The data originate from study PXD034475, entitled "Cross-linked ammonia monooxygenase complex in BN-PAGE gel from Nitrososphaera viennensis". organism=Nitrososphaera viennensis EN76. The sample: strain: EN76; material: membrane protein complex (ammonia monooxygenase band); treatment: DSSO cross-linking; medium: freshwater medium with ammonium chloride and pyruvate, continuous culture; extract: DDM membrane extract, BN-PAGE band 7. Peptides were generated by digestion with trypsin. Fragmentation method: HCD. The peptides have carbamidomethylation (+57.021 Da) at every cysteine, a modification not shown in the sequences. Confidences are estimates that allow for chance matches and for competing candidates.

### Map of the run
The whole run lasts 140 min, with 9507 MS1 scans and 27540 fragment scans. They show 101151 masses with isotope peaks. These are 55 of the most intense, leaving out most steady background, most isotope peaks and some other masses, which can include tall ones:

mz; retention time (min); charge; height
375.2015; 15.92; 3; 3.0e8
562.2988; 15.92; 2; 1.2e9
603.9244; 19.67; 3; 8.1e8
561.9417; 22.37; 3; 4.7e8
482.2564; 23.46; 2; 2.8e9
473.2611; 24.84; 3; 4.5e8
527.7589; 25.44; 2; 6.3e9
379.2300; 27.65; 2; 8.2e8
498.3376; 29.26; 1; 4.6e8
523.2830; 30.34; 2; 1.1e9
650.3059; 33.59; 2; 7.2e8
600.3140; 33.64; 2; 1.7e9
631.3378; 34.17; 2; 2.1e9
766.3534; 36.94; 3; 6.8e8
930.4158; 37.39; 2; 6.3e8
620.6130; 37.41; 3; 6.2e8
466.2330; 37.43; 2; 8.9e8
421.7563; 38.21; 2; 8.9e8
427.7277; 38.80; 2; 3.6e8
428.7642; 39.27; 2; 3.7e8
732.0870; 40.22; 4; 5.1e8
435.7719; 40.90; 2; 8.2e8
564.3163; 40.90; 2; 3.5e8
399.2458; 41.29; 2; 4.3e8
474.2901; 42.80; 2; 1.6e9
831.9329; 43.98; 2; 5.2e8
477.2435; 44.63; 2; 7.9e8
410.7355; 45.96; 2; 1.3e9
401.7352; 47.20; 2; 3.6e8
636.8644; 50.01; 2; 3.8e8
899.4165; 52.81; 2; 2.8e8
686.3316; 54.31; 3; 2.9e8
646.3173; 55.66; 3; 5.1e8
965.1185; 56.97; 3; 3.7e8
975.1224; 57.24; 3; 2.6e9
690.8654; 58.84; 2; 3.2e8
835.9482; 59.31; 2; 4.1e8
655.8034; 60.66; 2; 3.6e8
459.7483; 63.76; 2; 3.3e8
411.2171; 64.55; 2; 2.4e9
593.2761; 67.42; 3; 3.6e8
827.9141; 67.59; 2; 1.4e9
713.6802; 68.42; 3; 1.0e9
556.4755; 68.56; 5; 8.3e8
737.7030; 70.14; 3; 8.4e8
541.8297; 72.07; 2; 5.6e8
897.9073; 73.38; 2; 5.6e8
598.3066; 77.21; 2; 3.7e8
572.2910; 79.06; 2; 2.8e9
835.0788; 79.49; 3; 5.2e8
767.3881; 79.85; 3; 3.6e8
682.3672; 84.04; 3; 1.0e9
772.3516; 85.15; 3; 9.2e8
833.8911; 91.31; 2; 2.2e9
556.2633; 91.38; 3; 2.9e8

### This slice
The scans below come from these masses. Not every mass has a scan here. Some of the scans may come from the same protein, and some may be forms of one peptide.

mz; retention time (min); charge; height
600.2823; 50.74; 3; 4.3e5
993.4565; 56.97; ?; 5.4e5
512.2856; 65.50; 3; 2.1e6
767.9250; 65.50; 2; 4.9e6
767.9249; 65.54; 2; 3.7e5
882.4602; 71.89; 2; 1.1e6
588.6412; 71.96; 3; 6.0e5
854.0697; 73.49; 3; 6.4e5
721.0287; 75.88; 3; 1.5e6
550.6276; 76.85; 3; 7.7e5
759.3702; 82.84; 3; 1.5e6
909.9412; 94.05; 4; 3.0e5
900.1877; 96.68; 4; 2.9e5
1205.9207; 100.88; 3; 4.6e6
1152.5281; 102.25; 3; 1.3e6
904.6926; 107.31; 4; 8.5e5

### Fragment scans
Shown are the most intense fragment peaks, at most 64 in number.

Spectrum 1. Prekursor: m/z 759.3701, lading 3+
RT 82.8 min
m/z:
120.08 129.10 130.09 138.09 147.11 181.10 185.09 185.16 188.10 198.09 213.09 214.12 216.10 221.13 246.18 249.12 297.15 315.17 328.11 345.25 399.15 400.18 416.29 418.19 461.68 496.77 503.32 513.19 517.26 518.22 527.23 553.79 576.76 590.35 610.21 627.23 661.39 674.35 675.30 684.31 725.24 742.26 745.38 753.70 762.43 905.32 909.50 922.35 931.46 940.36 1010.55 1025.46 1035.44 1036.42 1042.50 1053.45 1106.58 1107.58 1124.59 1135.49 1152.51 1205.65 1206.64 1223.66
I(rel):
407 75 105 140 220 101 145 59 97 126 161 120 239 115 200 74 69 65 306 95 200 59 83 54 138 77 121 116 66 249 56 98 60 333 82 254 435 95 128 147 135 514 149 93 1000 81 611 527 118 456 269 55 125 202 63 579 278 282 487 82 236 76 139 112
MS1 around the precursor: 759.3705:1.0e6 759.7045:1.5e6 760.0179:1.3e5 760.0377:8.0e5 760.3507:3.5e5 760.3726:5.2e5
Peak identities: 120.08 is imm(F); 129.10 is y1-H2O; 130.09 is y1-NH3; 147.11 is y1; 185.09 is a2; 188.10 is int(NT-CO); 198.09 is int(NT-H2O); 213.09 is b2; 214.12 is int(VN); 216.10 is int(NT); 221.13 is int(TF-CO); 246.18 is y2; 249.12 is int(TF); 297.15 is int(VNT-H2O); 315.17 is int(VNT); 328.11 is b3; 345.25 is y3; 399.15 is b4; 416.29 is y4; 496.77 is y10-H2O++; 503.32 is y5; 513.19 is b5; 553.79 is y11-H2O++; 590.35 is y6; 610.21 is b6-NH3; 627.23 is b6; 661.39 is y7; 725.24 is b7-NH3; 742.26 is b7; 753.70 is prec-NH3+++; 762.43 is y8; 909.50 is y9; 922.35 is b9-H2O; 940.36 is b9; 1010.55 is y10; 1035.44 is b10-H2O; 1036.42 is b10-NH3; 1053.45 is b10; 1106.58 is y11-H2O; 1107.58 is y11-H2O isotope; 1124.59 is y11; 1135.49 is b11-NH3; 1152.51 is b11; 1205.65 is y12-H2O; 1206.64 is y12-NH3; 1223.66 is y12
Match: DPDANNDPTLVNTFTASSAVVK
Est. probability: 75%
Not ruled out: PDDANNDPTLVNTFTASSAVVK (prob. 25%)
The order of two neighbouring residues is in doubt.

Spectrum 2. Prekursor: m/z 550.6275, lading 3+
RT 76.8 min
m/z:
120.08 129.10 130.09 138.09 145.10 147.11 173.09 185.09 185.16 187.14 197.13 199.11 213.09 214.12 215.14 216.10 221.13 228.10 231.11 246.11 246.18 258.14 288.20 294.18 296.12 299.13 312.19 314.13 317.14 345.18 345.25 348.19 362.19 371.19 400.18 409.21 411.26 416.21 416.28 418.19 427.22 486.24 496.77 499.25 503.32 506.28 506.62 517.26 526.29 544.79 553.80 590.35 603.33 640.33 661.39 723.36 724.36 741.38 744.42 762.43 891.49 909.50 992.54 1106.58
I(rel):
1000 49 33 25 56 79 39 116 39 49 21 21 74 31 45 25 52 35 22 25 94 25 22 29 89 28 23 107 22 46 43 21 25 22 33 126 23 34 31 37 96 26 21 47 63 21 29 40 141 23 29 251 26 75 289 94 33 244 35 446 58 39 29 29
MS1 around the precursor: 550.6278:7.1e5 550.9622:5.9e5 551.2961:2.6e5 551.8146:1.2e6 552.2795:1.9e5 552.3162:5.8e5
Peak identities: 120.08 is imm(F); 129.10 is y1-H2O; 130.09 is y1-NH3; 145.10 is int(TA-CO); 147.11 is y1; 173.09 is int(TA); 185.09 is a2; 187.14 is int(TL-CO); 197.13 is int(TL-H2O); 199.11 is int(PT); 213.09 is b2; 214.12 is int(VN); 215.14 is int(TL); 216.10 is int(NT); 228.10 is int(ASS-H2O); 246.11 is int(ASS); 246.18 is y2; 258.14 is int(SAV); 294.18 is int(PTL-H2O); 296.12 is b3-H2O; 312.19 is int(PTL); 314.13 is b3; 317.14 is int(ASSA); 345.18 is int(SSAV); 345.25 is y3; 409.21 is b4-H2O; 411.26 is int(PTLV); 416.28 is y4; 427.22 is b4; 496.77 is y10-H2O++; 503.32 is y5; 526.29 is b5; 553.80 is y11-H2O++; 590.35 is y6; 603.33 is y12-H2O++; 640.33 is b6; 661.39 is y7; 723.36 is b7-H2O; 741.38 is b7; 744.42 is y8-H2O; 762.43 is y8; 891.49 is y9-H2O; 909.50 is y9; 992.54 is y10-H2O; 1106.58 is y11-H2O
Match: DPTLVNTFTASSAVVK
Est. probability: 99%
Not ruled out: none found

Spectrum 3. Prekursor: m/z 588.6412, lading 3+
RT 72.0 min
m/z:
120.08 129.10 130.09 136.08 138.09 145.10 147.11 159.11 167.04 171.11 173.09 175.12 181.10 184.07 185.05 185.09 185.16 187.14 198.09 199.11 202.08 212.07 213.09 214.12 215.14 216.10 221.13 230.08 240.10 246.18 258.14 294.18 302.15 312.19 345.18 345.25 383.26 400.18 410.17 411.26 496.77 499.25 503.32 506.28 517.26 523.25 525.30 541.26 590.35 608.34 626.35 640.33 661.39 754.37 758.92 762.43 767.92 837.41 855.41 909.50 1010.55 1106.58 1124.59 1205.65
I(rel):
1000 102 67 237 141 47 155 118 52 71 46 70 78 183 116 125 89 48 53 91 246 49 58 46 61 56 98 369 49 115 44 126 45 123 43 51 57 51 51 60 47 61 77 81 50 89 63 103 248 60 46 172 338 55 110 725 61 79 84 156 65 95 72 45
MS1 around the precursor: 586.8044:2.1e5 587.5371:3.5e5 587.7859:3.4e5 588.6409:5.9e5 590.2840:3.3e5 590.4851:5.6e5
Against scan 2, the neutral mass is about 114.04 Da heavier. Recurring here: scan 2's y1, y2, y3, y5, y6, y7, y8 and y9. Moved by the same mass: that scan's b4 to 541.26 (b5 here), b5 to 640.33 (b6 here), b6 to 754.37 (b7 here), b7 to 855.41 (b8 here).
Peak identities: 120.08 is imm(F); 129.10 is y1-H2O; 130.09 is y1-NH3; 145.10 is int(TA-CO); 147.11 is y1; 171.11 is int(AV); 173.09 is int(TA); 181.10 is int(PT-H2O); 185.09 is int(DP-CO); 187.14 is int(TL-CO); 198.09 is int(NT-H2O); 199.11 is int(PT); 202.08 is a2; 212.07 is b2-H2O; 213.09 is int(DP); 214.12 is int(VN); 215.14 is int(TL); 216.10 is int(NT); 230.08 is b2; 246.18 is y2; 258.14 is int(SAV); 294.18 is int(PTL-H2O); 312.19 is int(PTL); 345.18 is int(SSAV); 345.25 is y3; 410.17 is b4-H2O; 411.26 is int(PTLV); 496.77 is y10-H2O++; 503.32 is y5; 523.25 is b5-H2O; 525.30 is int(PTLVN); 541.26 is b5; 590.35 is y6; 626.35 is int(PTLVNT); 640.33 is b6; 661.39 is y7; 754.37 is b7; 758.92 is y15-H2O++; 762.43 is y8; 767.92 is y15++; 837.41 is b8-H2O; 855.41 is b8; 909.50 is y9; 1010.55 is y10; 1106.58 is y11-H2O; 1124.59 is y11; 1205.65 is y12-H2O
Match: NDPTLVNTFTASSAVVK
Est. probability: 99%
Not ruled out: none found

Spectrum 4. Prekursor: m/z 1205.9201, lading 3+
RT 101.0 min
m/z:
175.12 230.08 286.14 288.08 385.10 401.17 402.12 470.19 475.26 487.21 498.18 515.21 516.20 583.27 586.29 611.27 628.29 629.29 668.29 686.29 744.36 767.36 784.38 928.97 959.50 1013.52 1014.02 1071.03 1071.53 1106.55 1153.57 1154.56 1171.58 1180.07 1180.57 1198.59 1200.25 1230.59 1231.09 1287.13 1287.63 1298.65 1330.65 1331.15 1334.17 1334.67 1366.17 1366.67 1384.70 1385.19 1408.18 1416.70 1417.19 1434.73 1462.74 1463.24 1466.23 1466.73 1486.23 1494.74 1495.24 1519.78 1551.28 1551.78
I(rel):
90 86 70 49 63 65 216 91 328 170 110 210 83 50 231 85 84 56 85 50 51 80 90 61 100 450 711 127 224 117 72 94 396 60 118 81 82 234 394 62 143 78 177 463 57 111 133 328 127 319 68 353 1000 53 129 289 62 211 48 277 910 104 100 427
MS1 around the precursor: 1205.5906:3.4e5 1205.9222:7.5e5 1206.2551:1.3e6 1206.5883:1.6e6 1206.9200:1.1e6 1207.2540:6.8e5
Peak identities: 175.12 is y1; 230.08 is b2; 286.14 is int(DGL); 288.08 is int(DDG); 385.10 is b4-NH3; 401.17 is int(DDGL); 402.12 is b4; 475.26 is y4; 487.21 is a5; 498.18 is b5-NH3; 515.21 is b5; 586.29 is y10++; 611.27 is b6-NH3; 628.29 is b6; 668.29 is b7-NH3; 767.36 is b8-NH3; 784.38 is b8; 959.50 is y8; 1013.52 is y18++; 1014.02 is y18++ isotope; 1071.03 is y19++; 1071.53 is y19++ isotope; 1106.55 is y20++; 1153.57 is y10-H2O; 1154.56 is y10-NH3; 1171.58 is y10; 1180.07 is y21++; 1180.57 is y21++ isotope; 1198.59 is y22-CH4SO++; 1200.25 is prec-NH3+++; 1230.59 is y22++; 1231.09 is y22++ isotope; 1287.13 is y23++; 1287.63 is y23++ isotope; 1298.65 is y24-CH4SO++; 1330.65 is y24++; 1331.15 is y24++ isotope; 1334.17 is y25-CH4SO++; 1334.67 is y25-CH4SO++ isotope; 1366.17 is y25++; 1366.67 is y25++ isotope; 1384.70 is y26-CH4SO++; 1385.19 is y26-CH4SO++ isotope; 1408.18 is y26-NH3++; 1416.70 is y26++; 1417.19 is y26++ isotope; 1462.74 is y28-CH4SO++; 1463.24 is y28-CH4SO++ isotope; 1466.23 is y27++; 1466.73 is y27++ isotope; 1486.23 is y28-NH3++; 1494.74 is y28++; 1495.24 is y28++ isotope; 1551.28 is y29++
Match: NDDGLLGVTASITM(+15.99)AN(+0.98)GIQLQVTDPDRNVDTAQR
Est. probability: 95%
Not ruled out: none found

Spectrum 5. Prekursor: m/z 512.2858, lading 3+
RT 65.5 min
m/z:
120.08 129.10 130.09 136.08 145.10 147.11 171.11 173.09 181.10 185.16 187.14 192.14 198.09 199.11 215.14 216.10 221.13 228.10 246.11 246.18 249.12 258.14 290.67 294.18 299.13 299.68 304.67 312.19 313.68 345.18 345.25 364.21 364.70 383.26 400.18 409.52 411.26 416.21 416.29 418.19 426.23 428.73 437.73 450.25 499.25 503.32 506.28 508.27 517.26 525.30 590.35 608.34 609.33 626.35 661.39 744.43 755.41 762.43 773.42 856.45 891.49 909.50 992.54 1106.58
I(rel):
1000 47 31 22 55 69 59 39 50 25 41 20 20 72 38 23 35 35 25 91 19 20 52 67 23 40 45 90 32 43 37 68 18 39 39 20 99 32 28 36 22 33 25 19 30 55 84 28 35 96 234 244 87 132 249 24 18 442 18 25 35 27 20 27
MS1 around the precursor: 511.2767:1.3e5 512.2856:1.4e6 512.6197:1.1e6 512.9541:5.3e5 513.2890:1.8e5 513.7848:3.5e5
Compared with scan 2, this peptide measures about 115.03 Da lighter. The peaks in common include scan 2's y2, y3, y4, y5, y6, y7, y8 and y9. Shifted by that mass: that scan's b3 to 199.11 (b2 here), b4 to 312.19 (b3 here), b5 to 411.26 (b4 here), b6 to 525.30 (b5 here), b7 to 626.35 (b6 here).
Peak identities: 120.08 is imm(F); 129.10 is y1-H2O; 130.09 is y1-NH3; 145.10 is int(TA-CO); 147.11 is y1; 171.11 is a2; 173.09 is int(TA); 181.10 is b2-H2O; 187.14 is int(TL-CO); 198.09 is int(NT-H2O); 199.11 is b2; 215.14 is int(TL); 216.10 is int(NT); 221.13 is int(TF-CO); 228.10 is int(ASS-H2O); 246.11 is int(ASS); 246.18 is y2; 249.12 is int(TF); 258.14 is int(SAV); 294.18 is b3-H2O; 312.19 is b3; 345.18 is int(SSAV); 345.25 is y3; 383.26 is a4; 411.26 is b4; 416.29 is y4; 503.32 is y5; 506.28 is prec-H2O+++; 508.27 is b5-NH3; 525.30 is b5; 590.35 is y6; 608.34 is b6-H2O; 609.33 is b6-NH3; 626.35 is b6; 661.39 is y7; 744.43 is y8-H2O; 755.41 is b7-H2O; 762.43 is y8; 773.42 is b7; 856.45 is b8-H2O; 891.49 is y9-H2O; 909.50 is y9; 992.54 is y10-H2O; 1106.58 is y11-H2O
Match: PTLVNTFTASSAVVK
Est. probability: 99%
Not ruled out: none found

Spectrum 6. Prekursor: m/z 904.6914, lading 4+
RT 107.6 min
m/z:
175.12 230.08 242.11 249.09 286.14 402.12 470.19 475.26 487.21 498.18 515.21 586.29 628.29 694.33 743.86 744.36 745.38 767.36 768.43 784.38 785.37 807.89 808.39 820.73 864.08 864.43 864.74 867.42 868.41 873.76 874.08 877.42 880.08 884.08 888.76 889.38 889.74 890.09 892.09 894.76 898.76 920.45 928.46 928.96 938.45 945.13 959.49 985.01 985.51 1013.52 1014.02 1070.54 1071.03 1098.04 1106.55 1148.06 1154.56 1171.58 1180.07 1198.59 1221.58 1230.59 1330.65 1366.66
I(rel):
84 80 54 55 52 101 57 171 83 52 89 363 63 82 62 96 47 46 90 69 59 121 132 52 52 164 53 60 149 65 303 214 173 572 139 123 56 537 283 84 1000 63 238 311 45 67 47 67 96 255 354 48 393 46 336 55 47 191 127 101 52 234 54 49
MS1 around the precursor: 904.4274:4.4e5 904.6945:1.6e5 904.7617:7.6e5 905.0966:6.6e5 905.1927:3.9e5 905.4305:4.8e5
The same neutral mass as scan 4, in a different charge state, but 7 min later. Recurring here: scan 4's y10, y10++, y18++, y19++, y20++, y21++, y22++ and y24++.
Peak identities: 175.12 is y1; 230.08 is b2; 249.09 is int(TM(+15.99)); 286.14 is int(DGL); 402.12 is b4; 475.26 is y4; 487.21 is a5; 498.18 is b5-NH3; 515.21 is b5; 586.29 is y10++; 628.29 is b6; 694.33 is y12++; 743.86 is y13++; 744.36 is y13++ isotope; 767.36 is b8-NH3; 784.38 is b8; 807.89 is y14++; 808.39 is y14++ isotope; 820.73 is y22+++; 864.43 is y15++; 867.42 is b9-H2O; 868.41 is b9-NH3; 928.46 is y16++; 928.96 is y16++ isotope; 985.01 is y17++; 985.51 is y17++ isotope; 1013.52 is y18++; 1014.02 is y18++ isotope; 1071.03 is y19++; 1098.04 is y20-NH3++; 1106.55 is y20++; 1148.06 is y21-CH4SO++; 1154.56 is y10-NH3; 1171.58 is y10; 1180.07 is y21++; 1198.59 is y22-CH4SO++; 1221.58 is y22-H2O++; 1230.59 is y22++; 1330.65 is y24++
Match: NDDGLLGVTASITM(+15.99)AN(+0.98)GIQLQVTDPDRNVDTAQR
Est. probability: 98%
Not ruled out: none found

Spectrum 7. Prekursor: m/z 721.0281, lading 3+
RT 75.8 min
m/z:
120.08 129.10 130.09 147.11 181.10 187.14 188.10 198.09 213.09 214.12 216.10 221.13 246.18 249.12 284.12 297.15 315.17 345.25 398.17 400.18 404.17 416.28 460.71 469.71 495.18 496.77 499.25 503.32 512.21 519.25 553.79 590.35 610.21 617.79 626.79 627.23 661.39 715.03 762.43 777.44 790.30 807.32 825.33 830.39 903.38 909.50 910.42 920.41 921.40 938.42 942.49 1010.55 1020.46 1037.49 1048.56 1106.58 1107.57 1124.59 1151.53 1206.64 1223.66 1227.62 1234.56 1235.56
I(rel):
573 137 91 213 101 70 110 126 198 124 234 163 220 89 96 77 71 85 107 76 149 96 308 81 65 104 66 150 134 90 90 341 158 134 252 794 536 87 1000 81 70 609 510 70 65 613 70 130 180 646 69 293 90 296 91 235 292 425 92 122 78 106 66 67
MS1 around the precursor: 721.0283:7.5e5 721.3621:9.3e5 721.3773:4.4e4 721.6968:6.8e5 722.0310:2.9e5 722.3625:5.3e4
Relative to scan 3, this peptide measures about 397.16 Da heavier. Shared peaks include that scan's y3, y5, y6, y7, y8, y9, y10 and y11. Moved by the same mass: scan 3's b2 to 627.23 (b6 here), b5 to 938.42 (b9 here), b6 to 1037.49 (b10 here), b7 to 1151.53 (b11 here).
Peak identities: 120.08 is imm(F); 129.10 is y1-H2O; 130.09 is y1-NH3; 147.11 is y1; 188.10 is int(NT-CO); 198.09 is int(NT-H2O); 213.09 is b2; 214.12 is int(VN); 216.10 is int(NT); 221.13 is int(TF-CO); 246.18 is y2; 249.12 is int(TF); 284.12 is b3; 297.15 is int(VNT-H2O); 315.17 is int(VNT); 345.25 is y3; 398.17 is b4; 416.28 is y4; 495.18 is b5-NH3; 496.77 is y10-H2O++; 503.32 is y5; 512.21 is b5; 553.79 is y11-H2O++; 590.35 is y6; 610.21 is b6-NH3; 627.23 is b6; 661.39 is y7; 715.03 is prec-H2O+++; 762.43 is y8; 807.32 is b8-H2O; 825.33 is b8; 909.50 is y9; 910.42 is a9; 920.41 is b9-H2O; 921.40 is b9-NH3; 938.42 is b9; 1010.55 is y10; 1020.46 is b10-NH3; 1037.49 is b10; 1106.58 is y11-H2O; 1107.57 is y11-H2O isotope; 1124.59 is y11; 1151.53 is b11; 1206.64 is y12-NH3; 1223.66 is y12; 1234.56 is b12-H2O; 1235.56 is b12-H2O isotope
Match: PDANNDPTLVNTFTASSAVVK
Est. probability: 99%
Not ruled out: none found

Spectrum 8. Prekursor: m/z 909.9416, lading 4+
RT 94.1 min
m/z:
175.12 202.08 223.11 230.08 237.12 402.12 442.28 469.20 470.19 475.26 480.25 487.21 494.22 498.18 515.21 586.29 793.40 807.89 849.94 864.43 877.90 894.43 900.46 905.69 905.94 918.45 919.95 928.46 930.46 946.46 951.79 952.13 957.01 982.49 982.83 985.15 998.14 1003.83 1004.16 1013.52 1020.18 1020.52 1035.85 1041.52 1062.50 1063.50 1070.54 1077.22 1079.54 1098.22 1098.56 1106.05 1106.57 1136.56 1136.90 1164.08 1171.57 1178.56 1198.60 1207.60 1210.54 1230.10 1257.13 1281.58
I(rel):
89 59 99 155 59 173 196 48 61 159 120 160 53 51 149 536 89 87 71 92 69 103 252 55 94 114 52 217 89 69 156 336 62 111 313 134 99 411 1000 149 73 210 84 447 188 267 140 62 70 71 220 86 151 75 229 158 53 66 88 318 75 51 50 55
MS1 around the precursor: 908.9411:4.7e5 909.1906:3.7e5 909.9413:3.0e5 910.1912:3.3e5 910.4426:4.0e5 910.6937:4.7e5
Peak identities: no assignments
Match: not identified

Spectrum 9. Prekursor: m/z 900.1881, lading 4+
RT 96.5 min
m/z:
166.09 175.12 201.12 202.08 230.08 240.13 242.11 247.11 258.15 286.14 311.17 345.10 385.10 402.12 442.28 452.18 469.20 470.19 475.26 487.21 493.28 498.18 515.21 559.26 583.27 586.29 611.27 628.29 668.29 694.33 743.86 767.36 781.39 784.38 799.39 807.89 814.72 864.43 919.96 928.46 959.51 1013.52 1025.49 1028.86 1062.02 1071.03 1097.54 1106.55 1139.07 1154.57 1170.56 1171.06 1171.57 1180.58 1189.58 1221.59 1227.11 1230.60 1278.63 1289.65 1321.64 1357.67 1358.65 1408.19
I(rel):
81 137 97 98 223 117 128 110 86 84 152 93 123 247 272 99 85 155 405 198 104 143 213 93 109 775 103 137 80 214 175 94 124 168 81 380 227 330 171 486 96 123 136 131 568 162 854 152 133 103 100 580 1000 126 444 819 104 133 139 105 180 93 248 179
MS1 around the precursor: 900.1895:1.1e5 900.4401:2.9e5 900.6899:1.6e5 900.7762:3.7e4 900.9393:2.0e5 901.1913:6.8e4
Compared with scan 6, the neutral mass is about 18.01 Da lighter. Shared peaks include scan 6's y10, y10++, y12++, y13++, y14++, y15++, y16++ and y18++. Shifted by that mass, divided by the ion's charge: that scan's y19++ to 1062.02, y20++ to 1097.54, y21++ to 1171.06, y22++ to 1221.59, y22+++ to 814.72.
Peak identities: 175.12 is y1; 201.12 is int(VT); 202.08 is a2; 230.08 is b2; 240.13 is int(GVT-H2O); 258.15 is int(GVT); 286.14 is int(DGL); 345.10 is b3; 385.10 is b4-NH3; 402.12 is b4; 475.26 is y4; 487.21 is a5; 498.18 is b5-NH3; 515.21 is b5; 586.29 is y10++; 611.27 is b6-NH3; 628.29 is b6; 668.29 is b7-NH3; 694.33 is y12++; 743.86 is y13++; 767.36 is b8-NH3; 784.38 is b8; 799.39 is y14-NH3++; 807.89 is y14++; 814.72 is y22+++; 864.43 is y15++; 919.96 is y16-NH3++; 928.46 is y16++; 959.51 is y8; 1013.52 is y18++; 1025.49 is b11-H2O; 1062.02 is y19++; 1097.54 is y20++; 1171.06 is y21++; 1171.57 is y10; 1189.58 is y22-CH4SO++; 1221.59 is y22++; 1289.65 is y24-CH4SO++; 1321.64 is y24++
Match: NDDGLLGVTASITM(+15.99)AN(-17.03)GIQLQVTDPDRNVDTAQR
Est. probability: 75%
Not ruled out: none found

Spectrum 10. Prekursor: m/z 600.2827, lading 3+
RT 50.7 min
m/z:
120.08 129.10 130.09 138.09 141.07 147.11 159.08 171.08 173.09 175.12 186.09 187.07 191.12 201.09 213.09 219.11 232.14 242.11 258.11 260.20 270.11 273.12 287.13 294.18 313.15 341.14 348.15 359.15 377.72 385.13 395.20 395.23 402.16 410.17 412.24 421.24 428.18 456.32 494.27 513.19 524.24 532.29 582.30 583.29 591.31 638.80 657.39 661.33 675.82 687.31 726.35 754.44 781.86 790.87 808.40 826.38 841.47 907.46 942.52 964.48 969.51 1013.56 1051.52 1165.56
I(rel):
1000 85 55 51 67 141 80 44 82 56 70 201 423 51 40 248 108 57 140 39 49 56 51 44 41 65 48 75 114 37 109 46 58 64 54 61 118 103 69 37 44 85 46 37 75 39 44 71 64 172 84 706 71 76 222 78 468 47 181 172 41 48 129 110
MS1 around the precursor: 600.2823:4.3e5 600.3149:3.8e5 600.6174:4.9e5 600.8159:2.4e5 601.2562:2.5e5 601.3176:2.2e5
Peak identities: 120.08 is imm(F); 129.10 is y1-H2O; 130.09 is y1-NH3; 141.07 is int(TG-H2O); 147.11 is y1; 159.08 is int(TG); 173.09 is int(AE-CO); 186.09 is int(GQ); 191.12 is a2; 201.09 is int(AE); 219.11 is b2; 287.13 is int(TGQ); 294.18 is y2; 348.15 is b3; 359.15 is int(AETG); 532.29 is y4; 583.29 is y10++; 638.80 is y11-NH3++; 661.33 is y5; 675.82 is y12++; 726.35 is y13++; 781.86 is y14-H2O++; 790.87 is y14++; 808.40 is y6; 826.38 is y15++; 907.46 is y7; 964.48 is y8; 1051.52 is y9; 1165.56 is y10
Match: FAETGQNSGVFEHTFK
Est. probability: 99%
Not ruled out: none found

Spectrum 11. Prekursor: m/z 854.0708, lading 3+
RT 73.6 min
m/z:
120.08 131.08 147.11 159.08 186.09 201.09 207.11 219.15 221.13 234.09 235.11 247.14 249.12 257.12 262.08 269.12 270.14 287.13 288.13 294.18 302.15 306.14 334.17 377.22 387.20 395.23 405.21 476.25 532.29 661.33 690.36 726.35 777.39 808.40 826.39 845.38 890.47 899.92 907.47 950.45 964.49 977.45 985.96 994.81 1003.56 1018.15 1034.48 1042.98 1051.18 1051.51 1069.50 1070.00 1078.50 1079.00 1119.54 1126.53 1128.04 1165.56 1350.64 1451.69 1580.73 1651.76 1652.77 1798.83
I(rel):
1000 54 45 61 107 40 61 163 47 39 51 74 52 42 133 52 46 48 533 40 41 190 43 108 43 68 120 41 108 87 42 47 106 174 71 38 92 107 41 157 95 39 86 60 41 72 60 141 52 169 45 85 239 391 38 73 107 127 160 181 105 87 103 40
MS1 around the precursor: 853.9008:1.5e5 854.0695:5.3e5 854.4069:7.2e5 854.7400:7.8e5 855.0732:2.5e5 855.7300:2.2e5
Relative to scan 10, the neutral mass is about 761.36 Da heavier. Recurring here: that scan's y4, y6, y7, y8, y9, y10, y13++ and y15++.
Peak identities: 120.08 is imm(F); 131.08 is a2; 147.11 is y1; 159.08 is b2; 186.09 is int(AN); 201.09 is int(AE); 207.11 is int(SF-CO); 219.15 is int(FV-CO); 221.13 is int(TF-CO); 235.11 is int(SF); 247.14 is int(FV); 249.12 is int(TF); 257.12 is int(ANA); 269.12 is int(NAT-H2O); 287.13 is int(NAT); 288.13 is b3-H2O; 294.18 is y2; 306.14 is b3; 334.17 is int(SFV); 377.22 is y3-H2O; 387.20 is b4-H2O; 395.23 is y3; 405.21 is b4; 476.25 is b5; 532.29 is y4; 661.33 is b7; 726.35 is y13++; 808.40 is y6; 826.39 is y15++; 899.92 is y16++; 907.47 is y7; 950.45 is y17++; 964.49 is y8; 977.45 is y18-NH3++; 985.96 is y18++; 1042.98 is y19++; 1051.51 is y9; 1069.50 is y20-H2O++; 1070.00 is y20-NH3++; 1078.50 is y20++; 1079.00 is y20++ isotope; 1128.04 is y21++; 1165.56 is y10; 1350.64 is y12; 1451.69 is y13; 1580.73 is y14; 1651.76 is y15; 1652.77 is y15 isotope; 1798.83 is y16
Match: ASFVANATFAETGQNSGVFEHTFK
Est. probability: 99%
Not ruled out: none found

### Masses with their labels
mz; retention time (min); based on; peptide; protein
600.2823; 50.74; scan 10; FAETGQNSGVFEHTFK; Uncharacterized protein (A0A060HS03)
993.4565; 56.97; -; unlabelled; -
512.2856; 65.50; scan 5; PTLVNTFTASSAVVK; Uncharacterized protein (A0A060HS03)
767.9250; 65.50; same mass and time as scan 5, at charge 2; PTLVNTFTASSAVVK; Uncharacterized protein (A0A060HS03)
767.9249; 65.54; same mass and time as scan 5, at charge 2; PTLVNTFTASSAVVK; Uncharacterized protein (A0A060HS03)
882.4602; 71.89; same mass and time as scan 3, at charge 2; NDPTLVNTFTASSAVVK; Uncharacterized protein (A0A060HS03)
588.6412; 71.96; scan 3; NDPTLVNTFTASSAVVK; Uncharacterized protein (A0A060HS03)
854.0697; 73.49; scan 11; ASFVANATFAETGQNSGVFEHTFK; Uncharacterized protein (A0A060HS03)
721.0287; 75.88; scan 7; PDANNDPTLVNTFTASSAVVK; Uncharacterized protein (A0A060HS03)
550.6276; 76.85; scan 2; DPTLVNTFTASSAVVK; Uncharacterized protein (A0A060HS03)
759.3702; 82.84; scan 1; DPDANNDPTLVNTFTASSAVVK (uncertain); Uncharacterized protein (A0A060HS03), if the peptide is right
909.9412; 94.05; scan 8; unlabelled; -
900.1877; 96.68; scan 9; NDDGLLGVTASITM(+15.99)AN(-17.03)GIQLQVTDPDRNVDTAQR (uncertain); Uncharacterized protein (A0A060HS03), if the peptide is right
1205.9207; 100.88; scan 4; NDDGLLGVTASITM(+15.99)AN(+0.98)GIQLQVTDPDRNVDTAQR; Uncharacterized protein (A0A060HS03)
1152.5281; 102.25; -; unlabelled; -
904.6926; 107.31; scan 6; NDDGLLGVTASITM(+15.99)AN(+0.98)GIQLQVTDPDRNVDTAQR; Uncharacterized protein (A0A060HS03)

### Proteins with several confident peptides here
- Scans 2, 3, 4, 5, 6, 7, 10 and 11: 7 peptides of Uncharacterized protein (NVIE_016740, A0A060HS03). These scans cover residues 215-235, 244-267 and 328-361 of its 1202 residues. Scans 1 and 9 may belong here too.